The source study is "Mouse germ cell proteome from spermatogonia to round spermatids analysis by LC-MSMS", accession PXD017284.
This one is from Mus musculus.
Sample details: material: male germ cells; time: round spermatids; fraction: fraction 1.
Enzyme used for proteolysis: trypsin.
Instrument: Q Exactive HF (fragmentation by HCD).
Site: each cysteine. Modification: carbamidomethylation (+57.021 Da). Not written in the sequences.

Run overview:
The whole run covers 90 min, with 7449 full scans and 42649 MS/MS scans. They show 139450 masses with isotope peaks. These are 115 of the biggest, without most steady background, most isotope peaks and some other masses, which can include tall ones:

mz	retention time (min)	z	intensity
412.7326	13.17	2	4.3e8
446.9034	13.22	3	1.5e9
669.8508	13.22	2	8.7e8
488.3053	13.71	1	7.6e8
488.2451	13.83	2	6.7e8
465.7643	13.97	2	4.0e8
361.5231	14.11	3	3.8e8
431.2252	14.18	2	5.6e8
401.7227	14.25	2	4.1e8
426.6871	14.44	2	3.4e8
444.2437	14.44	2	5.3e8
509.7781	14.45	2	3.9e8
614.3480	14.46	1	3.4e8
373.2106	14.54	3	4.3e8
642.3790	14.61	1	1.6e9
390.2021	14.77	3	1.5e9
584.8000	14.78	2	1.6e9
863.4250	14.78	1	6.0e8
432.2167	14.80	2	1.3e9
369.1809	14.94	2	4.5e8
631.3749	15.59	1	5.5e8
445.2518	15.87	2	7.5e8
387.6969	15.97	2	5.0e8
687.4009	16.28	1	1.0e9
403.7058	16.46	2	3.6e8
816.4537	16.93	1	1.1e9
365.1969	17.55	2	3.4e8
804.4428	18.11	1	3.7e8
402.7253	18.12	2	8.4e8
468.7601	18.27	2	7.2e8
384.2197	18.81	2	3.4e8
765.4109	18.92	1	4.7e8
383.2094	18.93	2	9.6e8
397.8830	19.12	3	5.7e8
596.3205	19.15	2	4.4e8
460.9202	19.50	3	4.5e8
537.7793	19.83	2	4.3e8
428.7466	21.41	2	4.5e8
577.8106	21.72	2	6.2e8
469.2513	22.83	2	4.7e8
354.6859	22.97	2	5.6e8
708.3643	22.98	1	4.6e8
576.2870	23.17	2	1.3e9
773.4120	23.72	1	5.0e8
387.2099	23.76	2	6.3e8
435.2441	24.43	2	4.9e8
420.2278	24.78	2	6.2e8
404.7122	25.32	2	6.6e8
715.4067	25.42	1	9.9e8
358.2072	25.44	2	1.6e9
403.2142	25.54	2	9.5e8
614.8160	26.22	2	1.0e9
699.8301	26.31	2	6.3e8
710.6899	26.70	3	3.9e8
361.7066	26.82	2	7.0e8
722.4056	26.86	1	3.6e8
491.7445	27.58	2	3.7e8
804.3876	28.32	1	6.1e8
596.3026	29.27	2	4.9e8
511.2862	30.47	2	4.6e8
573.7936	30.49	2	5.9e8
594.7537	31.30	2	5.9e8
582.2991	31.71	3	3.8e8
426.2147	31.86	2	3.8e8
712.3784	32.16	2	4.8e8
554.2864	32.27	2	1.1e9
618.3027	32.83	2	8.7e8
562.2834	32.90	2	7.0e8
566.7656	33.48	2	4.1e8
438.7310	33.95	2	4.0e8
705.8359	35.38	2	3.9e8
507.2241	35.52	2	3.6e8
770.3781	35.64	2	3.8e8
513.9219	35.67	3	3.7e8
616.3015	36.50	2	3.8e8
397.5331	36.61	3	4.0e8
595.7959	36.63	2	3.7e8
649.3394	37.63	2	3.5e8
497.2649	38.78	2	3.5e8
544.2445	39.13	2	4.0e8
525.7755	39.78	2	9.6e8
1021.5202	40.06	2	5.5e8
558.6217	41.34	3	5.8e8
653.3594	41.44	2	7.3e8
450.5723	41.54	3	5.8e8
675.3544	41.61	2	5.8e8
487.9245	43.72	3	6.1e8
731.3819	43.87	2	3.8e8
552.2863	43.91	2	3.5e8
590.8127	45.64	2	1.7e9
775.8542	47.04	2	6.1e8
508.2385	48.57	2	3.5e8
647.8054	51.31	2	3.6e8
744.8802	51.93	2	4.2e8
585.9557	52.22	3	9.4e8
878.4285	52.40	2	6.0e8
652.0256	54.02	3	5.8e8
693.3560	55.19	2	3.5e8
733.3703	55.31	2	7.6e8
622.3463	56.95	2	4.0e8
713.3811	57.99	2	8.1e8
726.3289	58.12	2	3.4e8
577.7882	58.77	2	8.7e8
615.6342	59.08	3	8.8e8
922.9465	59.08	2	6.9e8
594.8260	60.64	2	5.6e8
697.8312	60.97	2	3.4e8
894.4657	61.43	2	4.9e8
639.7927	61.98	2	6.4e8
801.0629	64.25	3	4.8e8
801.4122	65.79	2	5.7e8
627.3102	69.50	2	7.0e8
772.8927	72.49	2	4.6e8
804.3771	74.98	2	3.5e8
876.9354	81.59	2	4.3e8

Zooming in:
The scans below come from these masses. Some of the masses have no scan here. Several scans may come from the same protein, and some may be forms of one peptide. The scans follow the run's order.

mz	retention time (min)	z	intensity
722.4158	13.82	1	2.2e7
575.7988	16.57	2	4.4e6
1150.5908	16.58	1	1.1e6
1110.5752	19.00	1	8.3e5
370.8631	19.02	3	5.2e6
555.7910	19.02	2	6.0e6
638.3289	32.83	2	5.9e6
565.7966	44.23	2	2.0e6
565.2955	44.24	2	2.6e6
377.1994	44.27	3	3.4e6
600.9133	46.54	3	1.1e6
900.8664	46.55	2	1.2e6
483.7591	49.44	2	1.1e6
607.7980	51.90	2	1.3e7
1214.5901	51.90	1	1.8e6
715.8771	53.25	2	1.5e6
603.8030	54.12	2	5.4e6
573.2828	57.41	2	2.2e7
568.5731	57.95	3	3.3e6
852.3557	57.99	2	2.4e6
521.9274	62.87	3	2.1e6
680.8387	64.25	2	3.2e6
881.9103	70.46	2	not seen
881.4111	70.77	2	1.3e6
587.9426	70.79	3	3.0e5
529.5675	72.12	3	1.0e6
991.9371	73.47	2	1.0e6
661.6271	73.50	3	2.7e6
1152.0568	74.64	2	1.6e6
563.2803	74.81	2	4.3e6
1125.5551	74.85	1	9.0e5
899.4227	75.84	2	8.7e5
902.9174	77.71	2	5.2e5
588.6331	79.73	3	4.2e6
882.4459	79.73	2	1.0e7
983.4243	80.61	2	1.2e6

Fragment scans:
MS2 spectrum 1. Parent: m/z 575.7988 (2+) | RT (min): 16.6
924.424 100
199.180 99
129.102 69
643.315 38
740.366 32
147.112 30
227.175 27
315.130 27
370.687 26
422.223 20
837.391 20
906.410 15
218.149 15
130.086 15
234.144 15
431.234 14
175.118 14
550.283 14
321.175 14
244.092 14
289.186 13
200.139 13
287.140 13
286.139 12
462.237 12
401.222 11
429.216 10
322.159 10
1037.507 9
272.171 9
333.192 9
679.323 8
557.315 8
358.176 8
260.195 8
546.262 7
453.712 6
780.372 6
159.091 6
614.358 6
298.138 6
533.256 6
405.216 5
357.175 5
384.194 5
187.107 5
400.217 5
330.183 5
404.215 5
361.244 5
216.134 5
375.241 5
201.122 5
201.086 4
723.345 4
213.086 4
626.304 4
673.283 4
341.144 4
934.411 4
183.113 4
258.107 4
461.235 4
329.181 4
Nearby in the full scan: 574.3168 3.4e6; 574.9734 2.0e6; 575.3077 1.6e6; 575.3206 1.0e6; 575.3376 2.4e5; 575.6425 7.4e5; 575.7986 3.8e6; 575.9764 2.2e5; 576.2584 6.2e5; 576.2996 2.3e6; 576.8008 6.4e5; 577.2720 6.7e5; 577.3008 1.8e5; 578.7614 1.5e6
Labelled peaks:
y1: 147.112
y2: 234.144
y3: 321.175
y4: 422.223
y5: 550.283
y6: 679.323
y7: 780.372
y8: 837.391
y9: 924.424
y10: 1037.507
b2: 227.175
y1-H2O: 129.102
y1-NH3: 130.086
y2-H2O: 216.134
y4-H2O: 404.215
y5-NH3: 533.256
y9-H2O: 906.410
y9-H2O 2+: 453.712
a2: 199.180
internal LS-H2O: 183.113
internal LS: 201.122
internal EQ: 258.107
First choice: LLSGTEQTSSK
Certainty: 0.99
Runners-up: none

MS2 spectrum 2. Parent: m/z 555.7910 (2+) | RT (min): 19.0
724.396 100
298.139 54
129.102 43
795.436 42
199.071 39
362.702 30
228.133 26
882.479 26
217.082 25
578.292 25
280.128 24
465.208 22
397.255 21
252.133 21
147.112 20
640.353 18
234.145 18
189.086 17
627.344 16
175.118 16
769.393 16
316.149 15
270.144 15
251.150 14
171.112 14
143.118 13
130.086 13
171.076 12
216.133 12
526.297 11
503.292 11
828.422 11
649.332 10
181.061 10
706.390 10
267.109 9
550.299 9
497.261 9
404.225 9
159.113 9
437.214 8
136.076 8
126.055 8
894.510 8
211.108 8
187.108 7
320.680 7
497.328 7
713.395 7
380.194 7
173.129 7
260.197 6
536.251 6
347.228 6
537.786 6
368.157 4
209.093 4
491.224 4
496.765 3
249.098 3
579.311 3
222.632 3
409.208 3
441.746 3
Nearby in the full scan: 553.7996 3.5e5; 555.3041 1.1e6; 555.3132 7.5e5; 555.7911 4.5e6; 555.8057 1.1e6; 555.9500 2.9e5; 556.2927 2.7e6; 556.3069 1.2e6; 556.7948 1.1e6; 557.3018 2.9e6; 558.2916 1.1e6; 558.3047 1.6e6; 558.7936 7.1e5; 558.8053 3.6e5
Labelled peaks:
y1: 147.112
y2: 260.197
y3: 397.255
y4: 526.297
y5: 627.344
y6: 724.396
y6 2+: 362.702
y7: 795.436
y8: 894.510
b2: 217.082
b3: 316.149
y1-H2O: 129.102
y1-NH3: 130.086
y6-H2O: 706.390
b2-H2O: 199.071
b3-H2O: 298.139
a2: 189.086
internal VA-CO: 143.118
internal SV-CO: 159.113
internal VA: 171.112
internal SV: 187.108
internal EH-H2O: 249.098
internal HL: 251.150
internal APT-H2O: 252.133
internal EH: 267.109
internal APT: 270.144
internal TEH: 368.157
internal EHL: 380.194
internal PTEH: 465.208
internal PTEHL: 578.292
First choice: ESVAPTEHLK
Certainty: 0.99
Runners-up: none

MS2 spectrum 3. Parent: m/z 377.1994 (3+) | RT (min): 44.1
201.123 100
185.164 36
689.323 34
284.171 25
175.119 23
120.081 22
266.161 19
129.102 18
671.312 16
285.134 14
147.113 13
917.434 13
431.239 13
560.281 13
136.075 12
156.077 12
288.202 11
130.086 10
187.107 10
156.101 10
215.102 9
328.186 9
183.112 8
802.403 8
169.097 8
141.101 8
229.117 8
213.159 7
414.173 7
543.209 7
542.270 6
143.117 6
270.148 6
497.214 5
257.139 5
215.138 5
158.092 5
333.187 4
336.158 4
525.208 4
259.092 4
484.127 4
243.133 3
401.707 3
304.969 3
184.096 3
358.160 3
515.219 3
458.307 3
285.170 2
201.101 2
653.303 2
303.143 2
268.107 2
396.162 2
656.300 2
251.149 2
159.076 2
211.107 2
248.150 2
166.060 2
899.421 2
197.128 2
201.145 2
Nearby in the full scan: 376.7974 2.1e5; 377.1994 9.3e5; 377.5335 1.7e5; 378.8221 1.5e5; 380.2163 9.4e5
Labelled peaks:
y1: 147.113
y2: 284.171
y3: 431.239
y4: 560.281
y5: 689.323
y6: 802.403
y6 2+: 401.707
y7: 917.434
b2: 213.159
b3: 328.186
y1-H2O: 129.102
y1-NH3: 130.086
y2-H2O: 266.161
y4-H2O: 542.270
y5-H2O: 671.312
y5-H2O 2+: 336.158
y7-H2O: 899.421
a2: 185.164
internal DIE: 358.160
internal EFH: 414.173
imm. F: 120.081
First choice: LVDIEEFHK
Certainty: 0.99
Runners-up: none

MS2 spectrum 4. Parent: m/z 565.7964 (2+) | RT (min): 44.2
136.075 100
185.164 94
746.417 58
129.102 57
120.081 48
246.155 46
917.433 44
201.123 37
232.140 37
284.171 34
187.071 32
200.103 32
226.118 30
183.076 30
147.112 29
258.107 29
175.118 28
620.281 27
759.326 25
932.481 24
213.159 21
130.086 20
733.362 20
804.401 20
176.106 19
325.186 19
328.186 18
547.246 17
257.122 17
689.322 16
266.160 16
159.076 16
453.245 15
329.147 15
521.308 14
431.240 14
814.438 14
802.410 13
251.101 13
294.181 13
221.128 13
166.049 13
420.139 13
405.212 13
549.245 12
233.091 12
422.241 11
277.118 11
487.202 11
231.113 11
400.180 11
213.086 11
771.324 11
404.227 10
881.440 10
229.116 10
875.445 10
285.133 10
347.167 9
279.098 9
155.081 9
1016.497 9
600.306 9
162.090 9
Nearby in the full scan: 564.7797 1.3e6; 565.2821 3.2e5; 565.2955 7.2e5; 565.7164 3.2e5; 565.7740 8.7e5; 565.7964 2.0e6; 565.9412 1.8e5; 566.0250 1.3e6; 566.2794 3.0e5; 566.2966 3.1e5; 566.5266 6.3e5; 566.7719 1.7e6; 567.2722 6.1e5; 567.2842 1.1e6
Labelled peaks:
y1: 147.112
y2: 284.171
y3: 431.240
y5: 689.322
y6: 802.410
y7: 917.433
y8: 1016.497
b2: 213.159
b3: 328.186
y1-H2O: 129.102
y1-NH3: 130.086
y2-H2O: 266.160
a2: 185.164
internal DIEE: 487.202
imm. F: 120.081
First choice: LVDIEEFHK picked at isotope +1
Certainty: 0.99
Runners-up: none

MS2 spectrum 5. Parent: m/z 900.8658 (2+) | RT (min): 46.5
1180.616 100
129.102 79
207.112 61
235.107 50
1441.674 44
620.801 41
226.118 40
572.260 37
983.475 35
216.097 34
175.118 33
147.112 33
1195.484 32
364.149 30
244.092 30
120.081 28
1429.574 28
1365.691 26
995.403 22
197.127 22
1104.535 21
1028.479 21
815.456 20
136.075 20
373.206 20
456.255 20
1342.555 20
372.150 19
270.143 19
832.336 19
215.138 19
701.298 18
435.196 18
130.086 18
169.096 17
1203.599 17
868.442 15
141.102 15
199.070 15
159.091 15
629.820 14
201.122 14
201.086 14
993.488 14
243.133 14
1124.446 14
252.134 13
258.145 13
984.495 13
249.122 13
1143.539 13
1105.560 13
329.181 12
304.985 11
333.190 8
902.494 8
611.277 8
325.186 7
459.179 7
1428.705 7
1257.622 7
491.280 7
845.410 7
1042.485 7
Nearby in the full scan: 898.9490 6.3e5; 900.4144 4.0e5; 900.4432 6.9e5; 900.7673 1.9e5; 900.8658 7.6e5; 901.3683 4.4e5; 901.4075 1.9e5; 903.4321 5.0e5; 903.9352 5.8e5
Labelled peaks:
y1: 147.112
y3: 435.196
y4: 572.260
y5: 701.298
y6: 832.336
y7: 995.403
y8: 1124.446
y9: 1195.484
y10: 1342.555
y11: 1429.574
b2: 244.092
b3: 372.150
b4: 459.179
y1-H2O: 129.102
y1-NH3: 130.086
y2-NH3: 258.145
a2: 216.097
internal AEY: 364.149
imm. F: 120.081
imm. Y: 136.075
First choice: NEQSFAEYMEHCQK
Certainty: 0.99
Runners-up: none

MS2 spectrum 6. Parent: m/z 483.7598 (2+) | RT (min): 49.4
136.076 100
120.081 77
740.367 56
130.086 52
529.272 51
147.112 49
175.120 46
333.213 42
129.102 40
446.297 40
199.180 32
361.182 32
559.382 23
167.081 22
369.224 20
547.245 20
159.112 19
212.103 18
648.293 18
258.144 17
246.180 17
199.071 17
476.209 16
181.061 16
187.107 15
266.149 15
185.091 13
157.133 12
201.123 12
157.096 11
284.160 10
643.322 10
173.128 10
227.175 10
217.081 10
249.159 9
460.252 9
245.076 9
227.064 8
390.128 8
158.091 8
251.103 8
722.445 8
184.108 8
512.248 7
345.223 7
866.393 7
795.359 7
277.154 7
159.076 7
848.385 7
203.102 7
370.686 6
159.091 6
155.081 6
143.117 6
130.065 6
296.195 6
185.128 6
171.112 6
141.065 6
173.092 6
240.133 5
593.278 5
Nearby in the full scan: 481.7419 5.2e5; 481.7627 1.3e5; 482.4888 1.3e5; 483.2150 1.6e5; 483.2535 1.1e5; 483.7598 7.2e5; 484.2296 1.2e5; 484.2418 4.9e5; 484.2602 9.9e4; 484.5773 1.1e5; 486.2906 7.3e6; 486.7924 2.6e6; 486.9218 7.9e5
Labelled peaks:
y1: 147.112
y2: 246.180
y3: 333.213
y4: 446.297
y5: 559.382
y6: 722.445
b2: 245.076
y1-H2O: 129.102
y1-NH3: 130.086
b2-H2O: 227.064
b3-H2O: 390.128
a2: 217.081
imm. Y: 136.076
First choice: EDYLLSVK
Certainty: 0.99
Runners-up: none

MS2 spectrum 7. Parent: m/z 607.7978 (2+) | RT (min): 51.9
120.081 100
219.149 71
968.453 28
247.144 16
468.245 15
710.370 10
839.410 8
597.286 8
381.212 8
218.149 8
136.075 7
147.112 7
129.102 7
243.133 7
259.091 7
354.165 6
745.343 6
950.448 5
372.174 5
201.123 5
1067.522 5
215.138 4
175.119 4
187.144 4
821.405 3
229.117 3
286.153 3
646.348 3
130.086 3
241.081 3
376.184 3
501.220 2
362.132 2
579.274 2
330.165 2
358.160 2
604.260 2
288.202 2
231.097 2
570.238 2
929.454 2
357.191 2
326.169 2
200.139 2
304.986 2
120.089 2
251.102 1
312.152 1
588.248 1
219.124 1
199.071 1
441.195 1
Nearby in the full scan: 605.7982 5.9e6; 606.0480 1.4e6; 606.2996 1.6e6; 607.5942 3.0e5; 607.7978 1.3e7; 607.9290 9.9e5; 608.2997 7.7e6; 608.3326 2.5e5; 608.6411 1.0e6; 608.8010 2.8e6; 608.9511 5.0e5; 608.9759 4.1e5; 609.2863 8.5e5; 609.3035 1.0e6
Labelled peaks:
y1: 147.112
y2: 218.149
y3: 381.212
y4: 468.245
y5: 597.286
y6: 710.370
y7: 839.410
y8: 968.453
y9: 1067.522
b2: 247.144
b3: 376.184
y1-H2O: 129.102
y1-NH3: 130.086
y2-H2O: 200.139
y2-NH3: 201.123
y5-H2O: 579.274
y7-H2O: 821.405
y8-H2O: 950.448
a2: 219.149
internal EL-CO: 215.138
internal VE: 229.117
internal EE-CO: 231.097
internal EE-H2O: 241.081
internal EL: 243.133
internal SY: 251.102
internal EE: 259.091
internal LES-H2O: 312.152
internal LES: 330.165
internal EEL-H2O: 354.165
internal VEE: 358.160
internal EEL: 372.174
internal EELE: 501.220
imm. F: 120.081
imm. Y: 136.075
First choice: FVEELESYAK
Certainty: 0.99
Runners-up: none

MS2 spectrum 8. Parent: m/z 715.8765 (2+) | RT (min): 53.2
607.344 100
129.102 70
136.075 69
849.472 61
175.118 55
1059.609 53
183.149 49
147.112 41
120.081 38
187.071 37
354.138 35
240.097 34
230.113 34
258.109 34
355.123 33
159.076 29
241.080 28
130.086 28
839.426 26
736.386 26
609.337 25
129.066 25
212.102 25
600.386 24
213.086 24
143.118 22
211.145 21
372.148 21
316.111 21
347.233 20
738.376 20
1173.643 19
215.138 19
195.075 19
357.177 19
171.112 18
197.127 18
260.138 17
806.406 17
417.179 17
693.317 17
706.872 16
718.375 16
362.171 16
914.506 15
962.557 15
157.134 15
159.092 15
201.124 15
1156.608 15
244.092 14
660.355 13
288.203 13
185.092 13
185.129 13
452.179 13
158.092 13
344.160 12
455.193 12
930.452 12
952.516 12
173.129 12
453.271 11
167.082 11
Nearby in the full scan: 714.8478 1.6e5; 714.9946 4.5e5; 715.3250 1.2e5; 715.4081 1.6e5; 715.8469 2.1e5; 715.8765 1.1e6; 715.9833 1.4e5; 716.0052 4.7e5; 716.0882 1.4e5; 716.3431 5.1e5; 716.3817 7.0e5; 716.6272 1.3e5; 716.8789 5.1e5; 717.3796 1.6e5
Labelled peaks:
y1: 147.112
y3: 347.233
y5: 607.344
y6: 736.386
y7: 849.472
y8: 962.557
y9: 1059.609
y10: 1173.643
b2: 258.109
b3: 372.148
y1-H2O: 129.102
y1-NH3: 130.086
y6-H2O: 718.375
b2-H2O: 240.097
b2-NH3: 241.080
b3-H2O: 354.138
b3-NH3: 355.123
b4-NH3: 452.179
b7-H2O: 806.406
a2: 230.113
a3: 344.160
parent-H2O 2+: 706.872
internal TV-CO: 173.129
internal PI-CO: 183.149
internal TV: 201.124
internal PI: 211.145
internal NP: 212.102
internal EN: 244.092
internal PYT: 362.171
internal PILE: 453.271
imm. Y: 136.075
First choice: QENPILEPYTVK
Certainty: 0.99
Runners-up: none

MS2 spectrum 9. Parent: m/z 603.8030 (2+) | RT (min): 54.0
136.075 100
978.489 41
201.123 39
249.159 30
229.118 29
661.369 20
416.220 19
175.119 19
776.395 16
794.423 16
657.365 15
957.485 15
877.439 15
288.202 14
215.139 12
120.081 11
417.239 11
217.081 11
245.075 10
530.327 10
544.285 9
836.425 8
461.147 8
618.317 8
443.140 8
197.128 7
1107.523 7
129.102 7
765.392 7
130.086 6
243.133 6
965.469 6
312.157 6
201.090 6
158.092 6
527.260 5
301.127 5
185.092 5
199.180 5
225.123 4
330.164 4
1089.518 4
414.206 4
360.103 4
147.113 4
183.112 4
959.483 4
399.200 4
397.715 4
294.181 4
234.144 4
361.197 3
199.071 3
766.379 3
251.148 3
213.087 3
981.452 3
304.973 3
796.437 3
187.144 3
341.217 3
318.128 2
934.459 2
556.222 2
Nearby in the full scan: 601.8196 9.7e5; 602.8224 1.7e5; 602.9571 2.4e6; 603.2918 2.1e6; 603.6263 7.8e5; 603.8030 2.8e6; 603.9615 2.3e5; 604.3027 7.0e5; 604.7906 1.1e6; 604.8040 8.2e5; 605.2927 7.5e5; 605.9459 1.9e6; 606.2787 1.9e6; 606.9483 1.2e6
Labelled peaks:
y1: 175.119
y2: 288.202
y3: 417.239
y4: 530.327
y5: 661.369
y6: 776.395
y7: 877.439
y8: 978.489
y9: 1107.523
b2: 229.118
b3: 330.164
y1-NH3: 158.092
y9-H2O: 1089.518
b3-H2O: 312.157
a2: 201.123
internal TTD: 318.128
First choice: VETTDMLELR
Certainty: 0.99
Runners-up: none
Likely interfering peptide: YLDEDTIYHLQPSGR (3+, m/z 602.96): y5 544.285, y6 657.365, y7 794.423, y8 957.485

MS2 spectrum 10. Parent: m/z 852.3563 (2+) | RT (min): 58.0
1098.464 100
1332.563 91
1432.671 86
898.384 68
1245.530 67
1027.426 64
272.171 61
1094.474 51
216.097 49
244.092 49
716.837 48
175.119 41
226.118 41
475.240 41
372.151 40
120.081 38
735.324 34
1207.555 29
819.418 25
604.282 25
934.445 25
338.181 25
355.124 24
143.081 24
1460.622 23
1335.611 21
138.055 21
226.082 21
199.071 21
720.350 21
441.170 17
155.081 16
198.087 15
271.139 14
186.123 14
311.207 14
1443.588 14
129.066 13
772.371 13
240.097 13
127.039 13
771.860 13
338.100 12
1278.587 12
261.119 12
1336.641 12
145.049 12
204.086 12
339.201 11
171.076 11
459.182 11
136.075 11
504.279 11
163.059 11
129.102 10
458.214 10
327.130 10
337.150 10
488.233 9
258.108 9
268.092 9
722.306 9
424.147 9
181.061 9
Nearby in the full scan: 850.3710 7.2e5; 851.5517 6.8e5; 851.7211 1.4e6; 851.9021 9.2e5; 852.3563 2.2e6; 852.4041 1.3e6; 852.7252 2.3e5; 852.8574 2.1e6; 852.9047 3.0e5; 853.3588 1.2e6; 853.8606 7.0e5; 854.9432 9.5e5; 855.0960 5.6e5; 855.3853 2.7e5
Labelled peaks:
y1: 175.119
y2: 338.181
y3: 475.240
y4: 604.282
y5: 735.324
y6: 898.384
y7: 1027.426
y8: 1098.464
y9: 1245.530
y10: 1332.563
y11: 1460.622
b2: 244.092
b3: 372.151
b4: 459.182
y3-NH3: 458.214
y11-NH3: 1443.588
y11-NH3 2+: 722.306
b2-H2O: 226.082
b3-NH3: 355.124
b4-H2O: 441.170
a2: 216.097
internal EQ-H2O: 240.097
internal EQ: 258.108
imm. F: 120.081
imm. Y: 136.075
First choice: NEQSFAEYMEHYR
Certainty: 0.99
Runners-up: none
Likely interfering peptide: AAQPGALCDVSEELSR (2+, m/z 851.90): b2 143.081, b3 271.139, y4 504.279, y6 720.350, y7 819.418, y8 934.445, y9 1094.474, y10 1207.555, y12 1335.611, y13 1432.671

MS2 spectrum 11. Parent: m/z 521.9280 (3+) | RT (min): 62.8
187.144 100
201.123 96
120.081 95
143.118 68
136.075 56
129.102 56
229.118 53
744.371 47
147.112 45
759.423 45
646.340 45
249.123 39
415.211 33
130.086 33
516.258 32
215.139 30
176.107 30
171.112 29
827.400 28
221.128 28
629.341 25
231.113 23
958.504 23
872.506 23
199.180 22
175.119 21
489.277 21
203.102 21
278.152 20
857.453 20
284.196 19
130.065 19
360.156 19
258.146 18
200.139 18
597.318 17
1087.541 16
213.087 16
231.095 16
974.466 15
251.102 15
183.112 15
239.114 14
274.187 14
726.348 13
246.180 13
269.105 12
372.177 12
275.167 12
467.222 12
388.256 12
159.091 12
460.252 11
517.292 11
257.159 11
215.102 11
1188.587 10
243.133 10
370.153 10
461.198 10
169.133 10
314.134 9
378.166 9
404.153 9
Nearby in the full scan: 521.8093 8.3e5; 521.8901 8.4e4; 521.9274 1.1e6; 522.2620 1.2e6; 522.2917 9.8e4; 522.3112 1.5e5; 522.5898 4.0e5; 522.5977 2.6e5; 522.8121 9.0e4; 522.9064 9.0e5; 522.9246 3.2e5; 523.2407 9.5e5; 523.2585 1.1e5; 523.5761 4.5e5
Labelled peaks:
y1: 147.112
y2: 278.152
y3: 415.211
y4: 516.258
y5: 629.341
y6: 744.371
y7: 857.453
y8: 958.504
y9: 1087.541
y10: 1188.587
b2: 229.118
y1-H2O: 129.102
y1-NH3: 130.086
a2: 201.123
internal EFT-H2O: 360.156
internal THM: 370.153
internal EFT: 378.166
internal DITH: 467.222
imm. F: 120.081
First choice: VEFTETLDITHMK
Certainty: 0.99
Runners-up: none

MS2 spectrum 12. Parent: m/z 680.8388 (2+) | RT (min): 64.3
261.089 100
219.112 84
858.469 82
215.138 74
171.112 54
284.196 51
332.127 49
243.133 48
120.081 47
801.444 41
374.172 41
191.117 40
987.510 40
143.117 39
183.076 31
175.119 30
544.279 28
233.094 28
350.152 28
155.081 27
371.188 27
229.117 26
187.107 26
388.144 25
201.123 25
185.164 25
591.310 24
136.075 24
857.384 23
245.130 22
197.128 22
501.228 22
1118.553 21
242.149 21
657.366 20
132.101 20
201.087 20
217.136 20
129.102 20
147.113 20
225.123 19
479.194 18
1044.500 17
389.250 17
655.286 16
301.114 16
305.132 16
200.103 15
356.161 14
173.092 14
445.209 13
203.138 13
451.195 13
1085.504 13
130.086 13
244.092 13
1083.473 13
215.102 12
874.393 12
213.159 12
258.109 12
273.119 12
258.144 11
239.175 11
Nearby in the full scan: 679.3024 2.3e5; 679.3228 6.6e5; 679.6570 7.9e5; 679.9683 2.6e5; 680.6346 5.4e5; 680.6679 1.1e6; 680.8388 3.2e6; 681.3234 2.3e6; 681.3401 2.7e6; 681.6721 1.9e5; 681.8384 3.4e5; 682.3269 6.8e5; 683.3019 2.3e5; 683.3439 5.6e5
Labelled peaks:
y1: 175.119
y3: 389.250
y5: 591.310
y7: 801.444
y8: 858.469
y9: 987.510
y10: 1118.553
b2: 243.133
b3: 374.172
b10: 1085.504
b2-H2O: 225.123
b3-H2O: 356.161
a2: 215.138
First choice: ELMEGPISDLTR
Certainty: 0.99
Runners-up: none

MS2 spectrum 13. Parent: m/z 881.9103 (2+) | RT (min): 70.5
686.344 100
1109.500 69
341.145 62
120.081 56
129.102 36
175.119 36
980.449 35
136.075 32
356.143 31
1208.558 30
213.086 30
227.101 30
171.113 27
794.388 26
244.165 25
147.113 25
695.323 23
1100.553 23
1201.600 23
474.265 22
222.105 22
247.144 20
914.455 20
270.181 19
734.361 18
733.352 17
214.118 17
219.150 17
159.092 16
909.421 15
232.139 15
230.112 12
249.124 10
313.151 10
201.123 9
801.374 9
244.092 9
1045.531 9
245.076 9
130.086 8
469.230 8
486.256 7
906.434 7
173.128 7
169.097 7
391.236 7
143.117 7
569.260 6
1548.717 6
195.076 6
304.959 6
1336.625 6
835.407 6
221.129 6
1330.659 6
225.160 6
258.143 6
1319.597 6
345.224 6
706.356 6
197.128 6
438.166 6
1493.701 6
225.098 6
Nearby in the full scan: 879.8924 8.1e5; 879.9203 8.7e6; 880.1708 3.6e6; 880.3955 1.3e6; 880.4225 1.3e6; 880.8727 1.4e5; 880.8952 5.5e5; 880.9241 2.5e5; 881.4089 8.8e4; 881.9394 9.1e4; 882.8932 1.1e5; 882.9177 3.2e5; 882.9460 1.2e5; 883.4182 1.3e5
Labelled peaks:
y1: 175.119
y5: 695.323
y6: 794.388
y7: 909.421
y8: 980.449
y9: 1109.500
y10: 1208.558
y11: 1336.625
y13: 1548.717
b2: 214.118
y11-NH3: 1319.597
internal PDQ: 341.145
imm. Y: 136.075
imm. W: 159.092
First choice: VNPDQVEADVGNYWR picked at isotope +1
Certainty: 0.99
Runners-up: none

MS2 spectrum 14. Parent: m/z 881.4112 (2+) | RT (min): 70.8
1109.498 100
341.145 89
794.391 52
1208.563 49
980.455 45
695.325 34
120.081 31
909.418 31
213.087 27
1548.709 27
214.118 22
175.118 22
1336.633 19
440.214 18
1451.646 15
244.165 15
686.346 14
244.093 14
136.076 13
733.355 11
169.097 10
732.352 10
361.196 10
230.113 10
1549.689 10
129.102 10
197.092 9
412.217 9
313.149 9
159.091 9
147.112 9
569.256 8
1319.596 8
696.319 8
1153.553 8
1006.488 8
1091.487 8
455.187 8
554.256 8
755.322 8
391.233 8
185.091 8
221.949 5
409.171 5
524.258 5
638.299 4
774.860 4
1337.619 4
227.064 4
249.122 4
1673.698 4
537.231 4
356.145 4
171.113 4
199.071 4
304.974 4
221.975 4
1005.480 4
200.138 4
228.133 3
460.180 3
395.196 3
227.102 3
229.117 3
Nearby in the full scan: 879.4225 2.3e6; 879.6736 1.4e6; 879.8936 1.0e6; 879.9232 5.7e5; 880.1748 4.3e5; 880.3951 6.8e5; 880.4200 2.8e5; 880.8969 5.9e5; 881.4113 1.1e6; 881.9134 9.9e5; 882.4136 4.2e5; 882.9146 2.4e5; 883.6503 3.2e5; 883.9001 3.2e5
Labelled peaks:
y1: 175.118
y2: 361.196
y3: 524.258
y4: 638.299
y5: 695.325
y6: 794.391
y7: 909.418
y8: 980.455
y9: 1109.498
y10: 1208.563
y11: 1336.633
y12: 1451.646
y13: 1548.709
y13 2+: 774.860
b2: 214.118
b5: 554.256
y9-H2O: 1091.487
y11-NH3: 1319.596
b2-NH3: 197.092
b4-NH3: 409.171
b5-NH3: 537.231
internal PD-CO: 185.091
internal QV-CO: 200.138
internal PD: 213.087
internal QV: 228.133
internal VE: 229.117
internal DQ: 244.093
internal PDQ: 341.145
internal PDQV: 440.214
internal NPDQ: 455.187
internal PDQVE: 569.256
imm. Y: 136.076
imm. W: 159.091
First choice: VNPDQVEADVGNYWR
Certainty: 0.99
Runners-up: none

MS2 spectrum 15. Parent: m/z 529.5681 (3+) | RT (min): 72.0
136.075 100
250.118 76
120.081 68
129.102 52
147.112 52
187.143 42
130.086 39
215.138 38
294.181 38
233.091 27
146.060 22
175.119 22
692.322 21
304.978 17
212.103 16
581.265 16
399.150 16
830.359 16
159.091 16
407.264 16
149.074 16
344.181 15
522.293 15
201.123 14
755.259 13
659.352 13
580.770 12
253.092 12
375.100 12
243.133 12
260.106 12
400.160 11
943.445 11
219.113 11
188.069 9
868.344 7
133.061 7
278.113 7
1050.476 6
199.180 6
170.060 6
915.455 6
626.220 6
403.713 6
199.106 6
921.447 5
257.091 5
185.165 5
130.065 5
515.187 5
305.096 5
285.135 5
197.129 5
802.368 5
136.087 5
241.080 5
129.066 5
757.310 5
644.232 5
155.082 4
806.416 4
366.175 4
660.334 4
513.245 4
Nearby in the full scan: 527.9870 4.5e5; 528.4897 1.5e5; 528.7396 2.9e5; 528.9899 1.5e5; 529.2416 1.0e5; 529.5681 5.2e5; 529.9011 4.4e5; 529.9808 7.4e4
Labelled peaks:
y1: 147.112
y2: 294.181
y3: 407.264
y4: 522.293
y5: 659.352
y6: 806.416
y6 2+: 403.713
y7: 921.447
y8: 1050.476
b2: 278.113
y1-H2O: 129.102
y1-NH3: 130.086
y9-H2O 2+: 580.770
y9-NH3 2+: 581.265
b2-H2O: 260.106
a2: 250.118
internal HD: 253.092
internal FH: 285.135
internal HDL: 366.175
internal DFH: 400.160
internal FHDL: 513.245
internal DFHD: 515.187
imm. F: 120.081
imm. Y: 136.075
First choice: NYMQEDFHDLFK
Certainty: 0.99
Runners-up: none

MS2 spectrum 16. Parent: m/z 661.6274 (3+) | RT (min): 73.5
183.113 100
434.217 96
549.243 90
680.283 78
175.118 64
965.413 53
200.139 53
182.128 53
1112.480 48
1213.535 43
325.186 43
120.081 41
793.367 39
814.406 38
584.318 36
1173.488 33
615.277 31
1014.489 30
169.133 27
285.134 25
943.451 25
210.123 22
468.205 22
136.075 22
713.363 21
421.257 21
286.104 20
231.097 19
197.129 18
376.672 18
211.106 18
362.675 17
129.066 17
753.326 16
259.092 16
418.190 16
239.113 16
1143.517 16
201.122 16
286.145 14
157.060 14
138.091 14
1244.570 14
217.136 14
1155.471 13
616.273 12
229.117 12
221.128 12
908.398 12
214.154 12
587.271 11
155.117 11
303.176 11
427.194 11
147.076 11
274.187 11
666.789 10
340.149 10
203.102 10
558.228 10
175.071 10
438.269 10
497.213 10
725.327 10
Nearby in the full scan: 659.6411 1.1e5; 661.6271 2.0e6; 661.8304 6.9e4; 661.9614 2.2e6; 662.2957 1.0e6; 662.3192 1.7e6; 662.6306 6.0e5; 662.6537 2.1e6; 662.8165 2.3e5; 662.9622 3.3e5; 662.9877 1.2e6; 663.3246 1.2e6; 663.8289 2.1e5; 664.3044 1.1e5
Labelled peaks:
y1: 175.118
y2: 303.176
y3: 434.217
y4: 549.243
y5: 680.283
y6: 793.367
y7: 908.398
y8: 965.413
y9: 1112.480
y10: 1213.535
y11-H2O 2+: 666.789
b2-H2O: 210.123
b2-NH3: 211.106
b3-NH3: 340.149
b4-H2O: 468.205
b5-H2O: 615.277
b6-H2O 2+: 376.672
b7-H2O 2+: 427.194
b10-NH3: 1173.488
a2: 200.139
internal VE-CO: 201.122
internal VE: 229.117
internal EE-CO: 231.097
internal HT: 239.113
internal EE: 259.092
internal FH: 285.134
imm. F: 120.081
First choice: QVEEFHTFGDLMDMQR
Certainty: 0.99
Runners-up: none
Likely interfering peptide: SSEPVQLTEAETEYFVR (3+, m/z 662.32): b2 175.071, y2 274.187, y3 421.257, y4 584.318, y5 713.363, y6 814.406, y7 943.451, y8 1014.489, y10 1244.570

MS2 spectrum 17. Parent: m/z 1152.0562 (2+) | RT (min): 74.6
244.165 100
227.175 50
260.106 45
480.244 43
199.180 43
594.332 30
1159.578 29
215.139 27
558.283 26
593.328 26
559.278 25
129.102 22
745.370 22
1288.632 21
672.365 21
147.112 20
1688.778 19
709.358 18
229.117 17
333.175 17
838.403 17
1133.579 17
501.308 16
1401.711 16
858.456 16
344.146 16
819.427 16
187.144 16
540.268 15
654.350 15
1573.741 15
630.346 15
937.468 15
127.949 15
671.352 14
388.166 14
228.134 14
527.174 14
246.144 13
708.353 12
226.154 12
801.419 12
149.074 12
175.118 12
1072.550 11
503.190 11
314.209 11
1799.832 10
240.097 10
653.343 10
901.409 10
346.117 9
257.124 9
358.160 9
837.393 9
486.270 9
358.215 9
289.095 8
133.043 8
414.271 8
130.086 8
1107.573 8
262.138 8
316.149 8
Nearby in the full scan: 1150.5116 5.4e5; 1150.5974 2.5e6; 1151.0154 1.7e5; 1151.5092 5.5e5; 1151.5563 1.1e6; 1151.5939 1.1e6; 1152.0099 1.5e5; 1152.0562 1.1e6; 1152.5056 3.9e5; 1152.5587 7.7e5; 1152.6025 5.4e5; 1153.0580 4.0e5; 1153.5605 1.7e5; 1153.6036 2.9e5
Labelled peaks:
y1: 147.112
y2: 244.165
y4: 414.271
y5: 501.308
y6: 630.346
y7: 745.370
y8: 858.456
y10: 1072.550
y11: 1159.578
y12: 1288.632
y13: 1401.711
y15: 1573.741
y16: 1688.778
b2: 227.175
b3: 358.215
b4: 486.270
b8: 901.409
y1-H2O: 129.102
y1-NH3: 130.086
y2-H2O: 226.154
y17-NH3: 1799.832
a2: 199.180
internal DLE: 358.160
internal MQQ: 388.166
internal MQQD: 503.190
First choice: LIMQQDGDLESDVIDESGIPK picked at isotope +1
Certainty: 0.99
Runners-up: none

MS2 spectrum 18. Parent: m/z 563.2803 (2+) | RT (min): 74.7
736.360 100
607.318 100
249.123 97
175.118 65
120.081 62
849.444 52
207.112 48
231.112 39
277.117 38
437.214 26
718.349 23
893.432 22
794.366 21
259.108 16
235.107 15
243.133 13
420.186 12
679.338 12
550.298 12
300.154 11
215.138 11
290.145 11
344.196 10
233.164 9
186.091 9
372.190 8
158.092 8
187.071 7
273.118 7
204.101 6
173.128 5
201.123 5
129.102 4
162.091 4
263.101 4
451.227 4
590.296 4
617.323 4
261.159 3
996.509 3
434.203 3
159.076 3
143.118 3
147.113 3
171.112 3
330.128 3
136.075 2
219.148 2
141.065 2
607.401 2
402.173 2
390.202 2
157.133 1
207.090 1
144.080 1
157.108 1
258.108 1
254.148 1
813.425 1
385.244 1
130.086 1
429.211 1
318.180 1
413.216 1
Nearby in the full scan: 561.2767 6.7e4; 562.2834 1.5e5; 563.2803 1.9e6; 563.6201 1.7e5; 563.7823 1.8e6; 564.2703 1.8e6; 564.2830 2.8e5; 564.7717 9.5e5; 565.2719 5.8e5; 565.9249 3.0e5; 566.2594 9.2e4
Labelled peaks:
y1: 175.118
y2: 290.145
y3: 437.214
y4: 550.298
y5: 607.318
y6: 736.360
y7: 849.444
y8: 996.509
b2: 277.117
b3: 390.202
y1-H2O: 157.108
y1-NH3: 158.092
y2-NH3: 273.118
y3-NH3: 420.186
y5-NH3: 590.296
y6-H2O: 718.349
b2-H2O: 259.108
b3-H2O: 372.190
a2: 249.123
internal GL-CO: 143.118
internal EG-CO: 159.076
internal GL: 171.112
internal EG: 187.071
internal IE-CO: 215.138
internal FI-CO: 233.164
internal FD-CO: 235.107
internal IE: 243.133
internal FI: 261.159
internal FD: 263.101
internal IEG: 300.154
internal GLF: 318.180
imm. F: 120.081
First choice: EFIEGLFDR
Certainty: 0.99
Runners-up: none

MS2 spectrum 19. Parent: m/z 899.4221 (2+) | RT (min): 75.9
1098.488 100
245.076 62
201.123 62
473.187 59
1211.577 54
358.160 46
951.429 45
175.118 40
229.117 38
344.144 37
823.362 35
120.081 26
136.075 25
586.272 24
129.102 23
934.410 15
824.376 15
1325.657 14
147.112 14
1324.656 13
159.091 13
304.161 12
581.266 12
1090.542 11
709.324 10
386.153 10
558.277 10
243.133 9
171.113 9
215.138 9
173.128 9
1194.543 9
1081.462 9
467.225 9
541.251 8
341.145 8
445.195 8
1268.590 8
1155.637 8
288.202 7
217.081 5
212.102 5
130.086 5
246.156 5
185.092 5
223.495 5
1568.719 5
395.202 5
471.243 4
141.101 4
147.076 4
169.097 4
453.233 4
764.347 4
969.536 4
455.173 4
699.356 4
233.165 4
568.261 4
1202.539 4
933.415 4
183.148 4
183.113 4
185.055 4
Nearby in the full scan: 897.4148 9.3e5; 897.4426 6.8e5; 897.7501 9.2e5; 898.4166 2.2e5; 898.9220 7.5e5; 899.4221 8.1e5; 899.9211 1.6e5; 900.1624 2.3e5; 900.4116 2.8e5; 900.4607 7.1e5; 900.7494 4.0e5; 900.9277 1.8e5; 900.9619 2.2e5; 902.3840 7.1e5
Labelled peaks:
y1: 175.118
y2: 304.161
y3: 467.225
y4: 581.266
y5: 709.324
y6: 823.362
y7: 951.429
y8: 1098.488
y9: 1211.577
y10: 1324.656
y12: 1568.719
b2: 229.117
b3: 344.144
b4: 473.187
b5: 586.272
b6: 699.356
y7-H2O: 933.415
y7-NH3: 934.410
y8-NH3: 1081.462
y9-NH3: 1194.543
b4-H2O: 455.173
b5-H2O: 568.261
a2: 201.123
a4: 445.195
a5: 558.277
internal EL-CO: 215.138
internal DE-CO: 217.081
internal EL: 243.133
internal DE: 245.076
internal IDE: 358.160
internal IDEL: 471.243
imm. F: 120.081
imm. Y: 136.075
y10 13C: 1325.657
First choice: DIDELLFQNQNYER picked at isotope +1
Certainty: 0.99
Runners-up: none

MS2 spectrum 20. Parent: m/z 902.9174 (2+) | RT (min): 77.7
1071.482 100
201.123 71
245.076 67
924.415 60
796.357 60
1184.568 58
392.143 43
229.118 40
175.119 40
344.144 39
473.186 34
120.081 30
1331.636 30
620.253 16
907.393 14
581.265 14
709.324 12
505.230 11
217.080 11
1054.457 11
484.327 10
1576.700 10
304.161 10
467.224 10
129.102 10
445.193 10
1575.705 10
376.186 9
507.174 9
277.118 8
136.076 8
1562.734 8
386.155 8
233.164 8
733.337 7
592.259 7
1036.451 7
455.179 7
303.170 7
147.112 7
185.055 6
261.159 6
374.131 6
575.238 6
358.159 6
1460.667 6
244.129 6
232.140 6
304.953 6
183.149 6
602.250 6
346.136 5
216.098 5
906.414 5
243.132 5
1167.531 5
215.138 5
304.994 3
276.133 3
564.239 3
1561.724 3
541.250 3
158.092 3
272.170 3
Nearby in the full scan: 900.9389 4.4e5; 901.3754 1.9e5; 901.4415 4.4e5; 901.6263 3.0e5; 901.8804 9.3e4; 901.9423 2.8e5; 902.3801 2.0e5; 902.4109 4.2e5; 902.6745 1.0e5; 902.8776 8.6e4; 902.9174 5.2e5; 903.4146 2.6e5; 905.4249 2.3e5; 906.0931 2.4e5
Labelled peaks:
y1: 175.119
y2: 304.161
y3: 467.224
y4: 581.265
y5: 709.324
y6: 796.357
y7: 924.415
y8: 1071.482
y9: 1184.568
y10: 1331.636
y11: 1460.667
y12: 1575.705
b2: 229.118
b3: 344.144
b4: 473.186
b5: 620.253
b6: 733.337
y1-NH3: 158.092
y4-NH3: 564.239
y7-NH3: 907.393
y8-NH3: 1054.457
y9-NH3: 1167.531
b4-H2O: 455.179
b5-H2O: 602.250
a2: 201.123
a4: 445.193
a5: 592.259
internal QS: 216.098
internal DE-CO: 217.080
internal FL-CO: 233.164
internal DE: 245.076
internal FL: 261.159
internal FQ: 276.133
internal EF: 277.118
internal IDE: 358.159
internal DEF-H2O: 374.131
internal DEF: 392.143
internal IDEF: 505.230
imm. F: 120.081
imm. Y: 136.076
y12 13C: 1576.700
First choice: DIDEFLFQSQNYER picked at isotope +1
Certainty: 0.90
Runners-up: none

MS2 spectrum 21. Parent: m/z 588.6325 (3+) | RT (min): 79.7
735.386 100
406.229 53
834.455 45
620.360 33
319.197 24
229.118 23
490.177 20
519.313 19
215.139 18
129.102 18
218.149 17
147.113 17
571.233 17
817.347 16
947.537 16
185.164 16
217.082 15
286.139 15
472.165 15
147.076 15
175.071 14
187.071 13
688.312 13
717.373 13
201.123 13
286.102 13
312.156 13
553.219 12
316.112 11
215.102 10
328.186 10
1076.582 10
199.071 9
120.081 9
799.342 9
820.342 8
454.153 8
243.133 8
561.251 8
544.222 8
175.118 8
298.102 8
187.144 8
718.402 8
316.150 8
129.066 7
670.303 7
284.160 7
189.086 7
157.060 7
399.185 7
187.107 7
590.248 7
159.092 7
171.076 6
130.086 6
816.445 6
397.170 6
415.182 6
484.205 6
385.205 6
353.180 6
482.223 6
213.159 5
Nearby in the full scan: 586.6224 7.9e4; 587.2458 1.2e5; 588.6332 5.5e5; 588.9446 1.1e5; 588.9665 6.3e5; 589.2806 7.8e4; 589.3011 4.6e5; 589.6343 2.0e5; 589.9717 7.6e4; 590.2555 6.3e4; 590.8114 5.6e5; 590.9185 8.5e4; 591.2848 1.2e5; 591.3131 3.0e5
Labelled peaks:
y1: 147.113
y2: 218.149
y3: 319.197
y4: 406.229
y5: 519.313
y6: 620.360
y7: 735.386
y8: 834.455
y9: 947.537
y10: 1076.582
b2: 175.071
b5: 490.177
b7: 688.312
y1-H2O: 129.102
y1-NH3: 130.086
y2-NH3: 201.123
y7-H2O: 717.373
y8-H2O: 816.445
b2-H2O: 157.060
b3-H2O: 286.102
b5-H2O: 472.165
b6-H2O: 571.233
b7-H2O: 670.303
b8-H2O: 799.342
a2: 147.076
internal ST-H2O: 171.076
internal LV-CO: 185.164
internal EG: 187.071
internal VD-CO: 187.107
internal TI-CO: 187.144
internal ST: 189.086
internal SE-H2O: 199.071
internal LV: 213.159
internal VD: 215.102
internal TI: 215.139
internal SE: 217.082
internal EV: 229.118
internal EL: 243.133
internal GEV: 286.139
internal EGE-H2O: 298.102
internal EGE: 316.112
internal VDT: 316.150
internal EVV: 328.186
internal GEVV: 385.205
internal EGEV: 415.182
First choice: SSEGEVVELVDTISTAK
Certainty: 0.99
Runners-up: none

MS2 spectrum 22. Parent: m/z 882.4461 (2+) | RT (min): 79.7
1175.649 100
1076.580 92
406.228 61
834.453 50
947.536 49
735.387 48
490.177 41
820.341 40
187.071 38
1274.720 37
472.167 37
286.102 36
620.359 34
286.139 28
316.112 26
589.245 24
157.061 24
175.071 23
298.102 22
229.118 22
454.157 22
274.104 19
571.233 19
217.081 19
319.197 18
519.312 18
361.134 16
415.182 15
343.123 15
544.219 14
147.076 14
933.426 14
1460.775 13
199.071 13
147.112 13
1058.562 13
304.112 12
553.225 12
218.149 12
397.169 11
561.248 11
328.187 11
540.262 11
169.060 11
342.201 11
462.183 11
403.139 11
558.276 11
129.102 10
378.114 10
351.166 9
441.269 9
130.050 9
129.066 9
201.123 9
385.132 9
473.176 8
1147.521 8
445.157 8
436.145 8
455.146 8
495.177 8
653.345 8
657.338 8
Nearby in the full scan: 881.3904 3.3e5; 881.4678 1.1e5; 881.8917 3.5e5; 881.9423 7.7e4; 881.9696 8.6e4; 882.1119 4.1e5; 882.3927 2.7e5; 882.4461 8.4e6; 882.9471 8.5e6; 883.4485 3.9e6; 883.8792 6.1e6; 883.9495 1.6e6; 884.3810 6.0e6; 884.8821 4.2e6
The same neutral mass as scan 21, at another charge and at about the same time. Recurring here: scan 21's y3, y4, y5, y6, y7, y8, y9 and y10.
Labelled peaks:
y1: 147.112
y2: 218.149
y3: 319.197
y4: 406.228
y5: 519.312
y6: 620.359
y7: 735.387
y8: 834.453
y9: 947.536
y10: 1076.580
y11: 1175.649
y12: 1274.720
y14: 1460.775
b2: 175.071
b3: 304.112
b4: 361.134
b5: 490.177
b6: 589.245
y1-H2O: 129.102
y2-NH3: 201.123
y10-H2O: 1058.562
b2-H2O: 157.061
b3-H2O: 286.102
b4-H2O: 343.123
b5-H2O: 472.167
b6-H2O: 571.233
a2: 147.076
a5: 462.183
a6: 561.248
internal EG-H2O: 169.060
internal EG: 187.071
internal SE-H2O: 199.071
internal SE: 217.081
internal EV: 229.118
internal SEG: 274.104
internal GEV: 286.139
internal EGE-H2O: 298.102
internal EGE: 316.112
internal EVV: 328.187
internal VEL: 342.201
internal EGEV: 415.182
internal VVEL: 441.269
First choice: SSEGEVVELVDTISTAK
Certainty: 0.99
Runners-up: none

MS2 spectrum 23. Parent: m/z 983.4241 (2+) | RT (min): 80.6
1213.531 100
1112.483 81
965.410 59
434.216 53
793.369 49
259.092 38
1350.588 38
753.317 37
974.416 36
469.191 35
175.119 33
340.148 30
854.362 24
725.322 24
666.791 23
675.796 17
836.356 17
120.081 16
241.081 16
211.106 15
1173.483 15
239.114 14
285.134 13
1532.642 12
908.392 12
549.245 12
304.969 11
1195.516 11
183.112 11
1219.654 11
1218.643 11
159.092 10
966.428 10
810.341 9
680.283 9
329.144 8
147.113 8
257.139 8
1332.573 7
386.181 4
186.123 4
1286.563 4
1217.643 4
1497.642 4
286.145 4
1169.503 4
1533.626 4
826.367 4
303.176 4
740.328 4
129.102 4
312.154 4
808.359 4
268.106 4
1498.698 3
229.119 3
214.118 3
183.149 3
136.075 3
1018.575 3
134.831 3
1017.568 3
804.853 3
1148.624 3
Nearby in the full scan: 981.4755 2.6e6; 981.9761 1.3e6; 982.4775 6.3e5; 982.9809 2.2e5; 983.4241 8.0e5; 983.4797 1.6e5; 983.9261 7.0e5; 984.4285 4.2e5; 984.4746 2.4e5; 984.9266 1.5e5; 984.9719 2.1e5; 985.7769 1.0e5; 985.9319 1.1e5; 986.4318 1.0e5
Against scan 16, the neutral mass is about 17.03 Da lighter. The peaks in common include scan 16's y3, y4, y5, y6, y7, y8, y9 and y10.
Labelled peaks:
y1: 175.119
y2: 303.176
y3: 434.216
y4: 549.245
y5: 680.283
y6: 793.369
y7: 908.392
y8: 965.410
y9: 1112.483
y10: 1213.531
y11: 1350.588
y11 2+: 675.796
y12: 1497.642
b2: 211.106
b3: 340.148
b4: 469.191
b6: 753.317
b7: 854.362
b10: 1173.483
b11: 1286.563
b13: 1532.642
y10-H2O: 1195.516
y11-H2O: 1332.573
y11-H2O 2+: 666.791
y12-H2O 2+: 740.328
y13-H2O 2+: 804.853
b7-H2O: 836.356
a2: 183.112
a3: 312.154
a6: 725.322
a7: 826.367
parent-H2O 2+: 974.416
internal VE: 229.119
internal HT: 239.114
internal EE-H2O: 241.081
internal FH-CO: 257.139
internal EE: 259.092
internal FH: 285.134
internal FHT: 386.181
imm. F: 120.081
First choice: [Gln->pyro-Glu]-QVEEFHTFGDLMDMQR
Certainty: 0.99
Runners-up: none

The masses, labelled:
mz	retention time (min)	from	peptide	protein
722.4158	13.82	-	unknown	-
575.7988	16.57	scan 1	LLSGTEQTSSK	Dnah7a
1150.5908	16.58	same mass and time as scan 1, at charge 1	LLSGTEQTSSK	Dnah7a
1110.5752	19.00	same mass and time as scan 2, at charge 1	ESVAPTEHLK	Dnah7a
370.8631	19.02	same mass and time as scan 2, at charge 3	ESVAPTEHLK	Dnah7a
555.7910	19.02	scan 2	ESVAPTEHLK	Dnah7a
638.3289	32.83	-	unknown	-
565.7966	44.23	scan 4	LVDIEEFHK picked at isotope +1	a variant or close relative of Dnah7a
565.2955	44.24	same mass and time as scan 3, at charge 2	LVDIEEFHK	a variant or close relative of Dnah7a
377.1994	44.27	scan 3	LVDIEEFHK	a variant or close relative of Dnah7a
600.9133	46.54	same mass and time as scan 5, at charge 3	NEQSFAEYMEHCQK	Dnah7a
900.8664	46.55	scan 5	NEQSFAEYMEHCQK	Dnah7a
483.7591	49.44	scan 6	EDYLLSVK	Dnah7a
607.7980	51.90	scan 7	FVEELESYAK	Dnah7a
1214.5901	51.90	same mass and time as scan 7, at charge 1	FVEELESYAK	Dnah7a
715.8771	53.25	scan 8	QENPILEPYTVK	a variant or close relative of Dnah7a
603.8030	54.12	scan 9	VETTDMLELR	a variant or close relative of Dnah7a
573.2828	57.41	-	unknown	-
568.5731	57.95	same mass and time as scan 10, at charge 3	NEQSFAEYMEHYR	a variant or close relative of Dnah7a
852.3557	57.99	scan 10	NEQSFAEYMEHYR	a variant or close relative of Dnah7a
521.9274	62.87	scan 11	VEFTETLDITHMK	Dnah7a
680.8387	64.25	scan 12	ELMEGPISDLTR	a variant or close relative of Dnah7a
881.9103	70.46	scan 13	VNPDQVEADVGNYWR picked at isotope +1	Dnah7a
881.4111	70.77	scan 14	VNPDQVEADVGNYWR	Dnah7a
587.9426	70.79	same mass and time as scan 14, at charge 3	VNPDQVEADVGNYWR	Dnah7a
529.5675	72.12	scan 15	NYMQEDFHDLFK	Dnah7a
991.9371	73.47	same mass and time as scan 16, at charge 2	QVEEFHTFGDLMDMQR	a variant or close relative of Dnah7a
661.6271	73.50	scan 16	QVEEFHTFGDLMDMQR	a variant or close relative of Dnah7a
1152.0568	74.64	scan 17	LIMQQDGDLESDVIDESGIPK picked at isotope +1	a variant or close relative of Dnah7a
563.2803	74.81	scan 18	EFIEGLFDR	Dnah7a
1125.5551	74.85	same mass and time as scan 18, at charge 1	EFIEGLFDR	Dnah7a
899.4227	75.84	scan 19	DIDELLFQNQNYER picked at isotope +1	Dnah7a
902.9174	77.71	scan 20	DIDEFLFQSQNYER picked at isotope +1	a variant or close relative of Dnah7a
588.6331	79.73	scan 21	SSEGEVVELVDTISTAK	Dnah7a
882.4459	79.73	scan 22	SSEGEVVELVDTISTAK	Dnah7a
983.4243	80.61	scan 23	[Gln->pyro-Glu]-QVEEFHTFGDLMDMQR	a variant or close relative of Dnah7a

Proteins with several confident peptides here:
- Scans 1, 2, 3, 4, 5, 6, 7, 8, 9, 10, 11, 12, 13, 14, 15, 16, 17, 18, 19, 20, 21, 22 and 23: 19 peptides of Dynein axonemal heavy chain 7 (Dnah7a, E9Q0T8) or of its close relatives.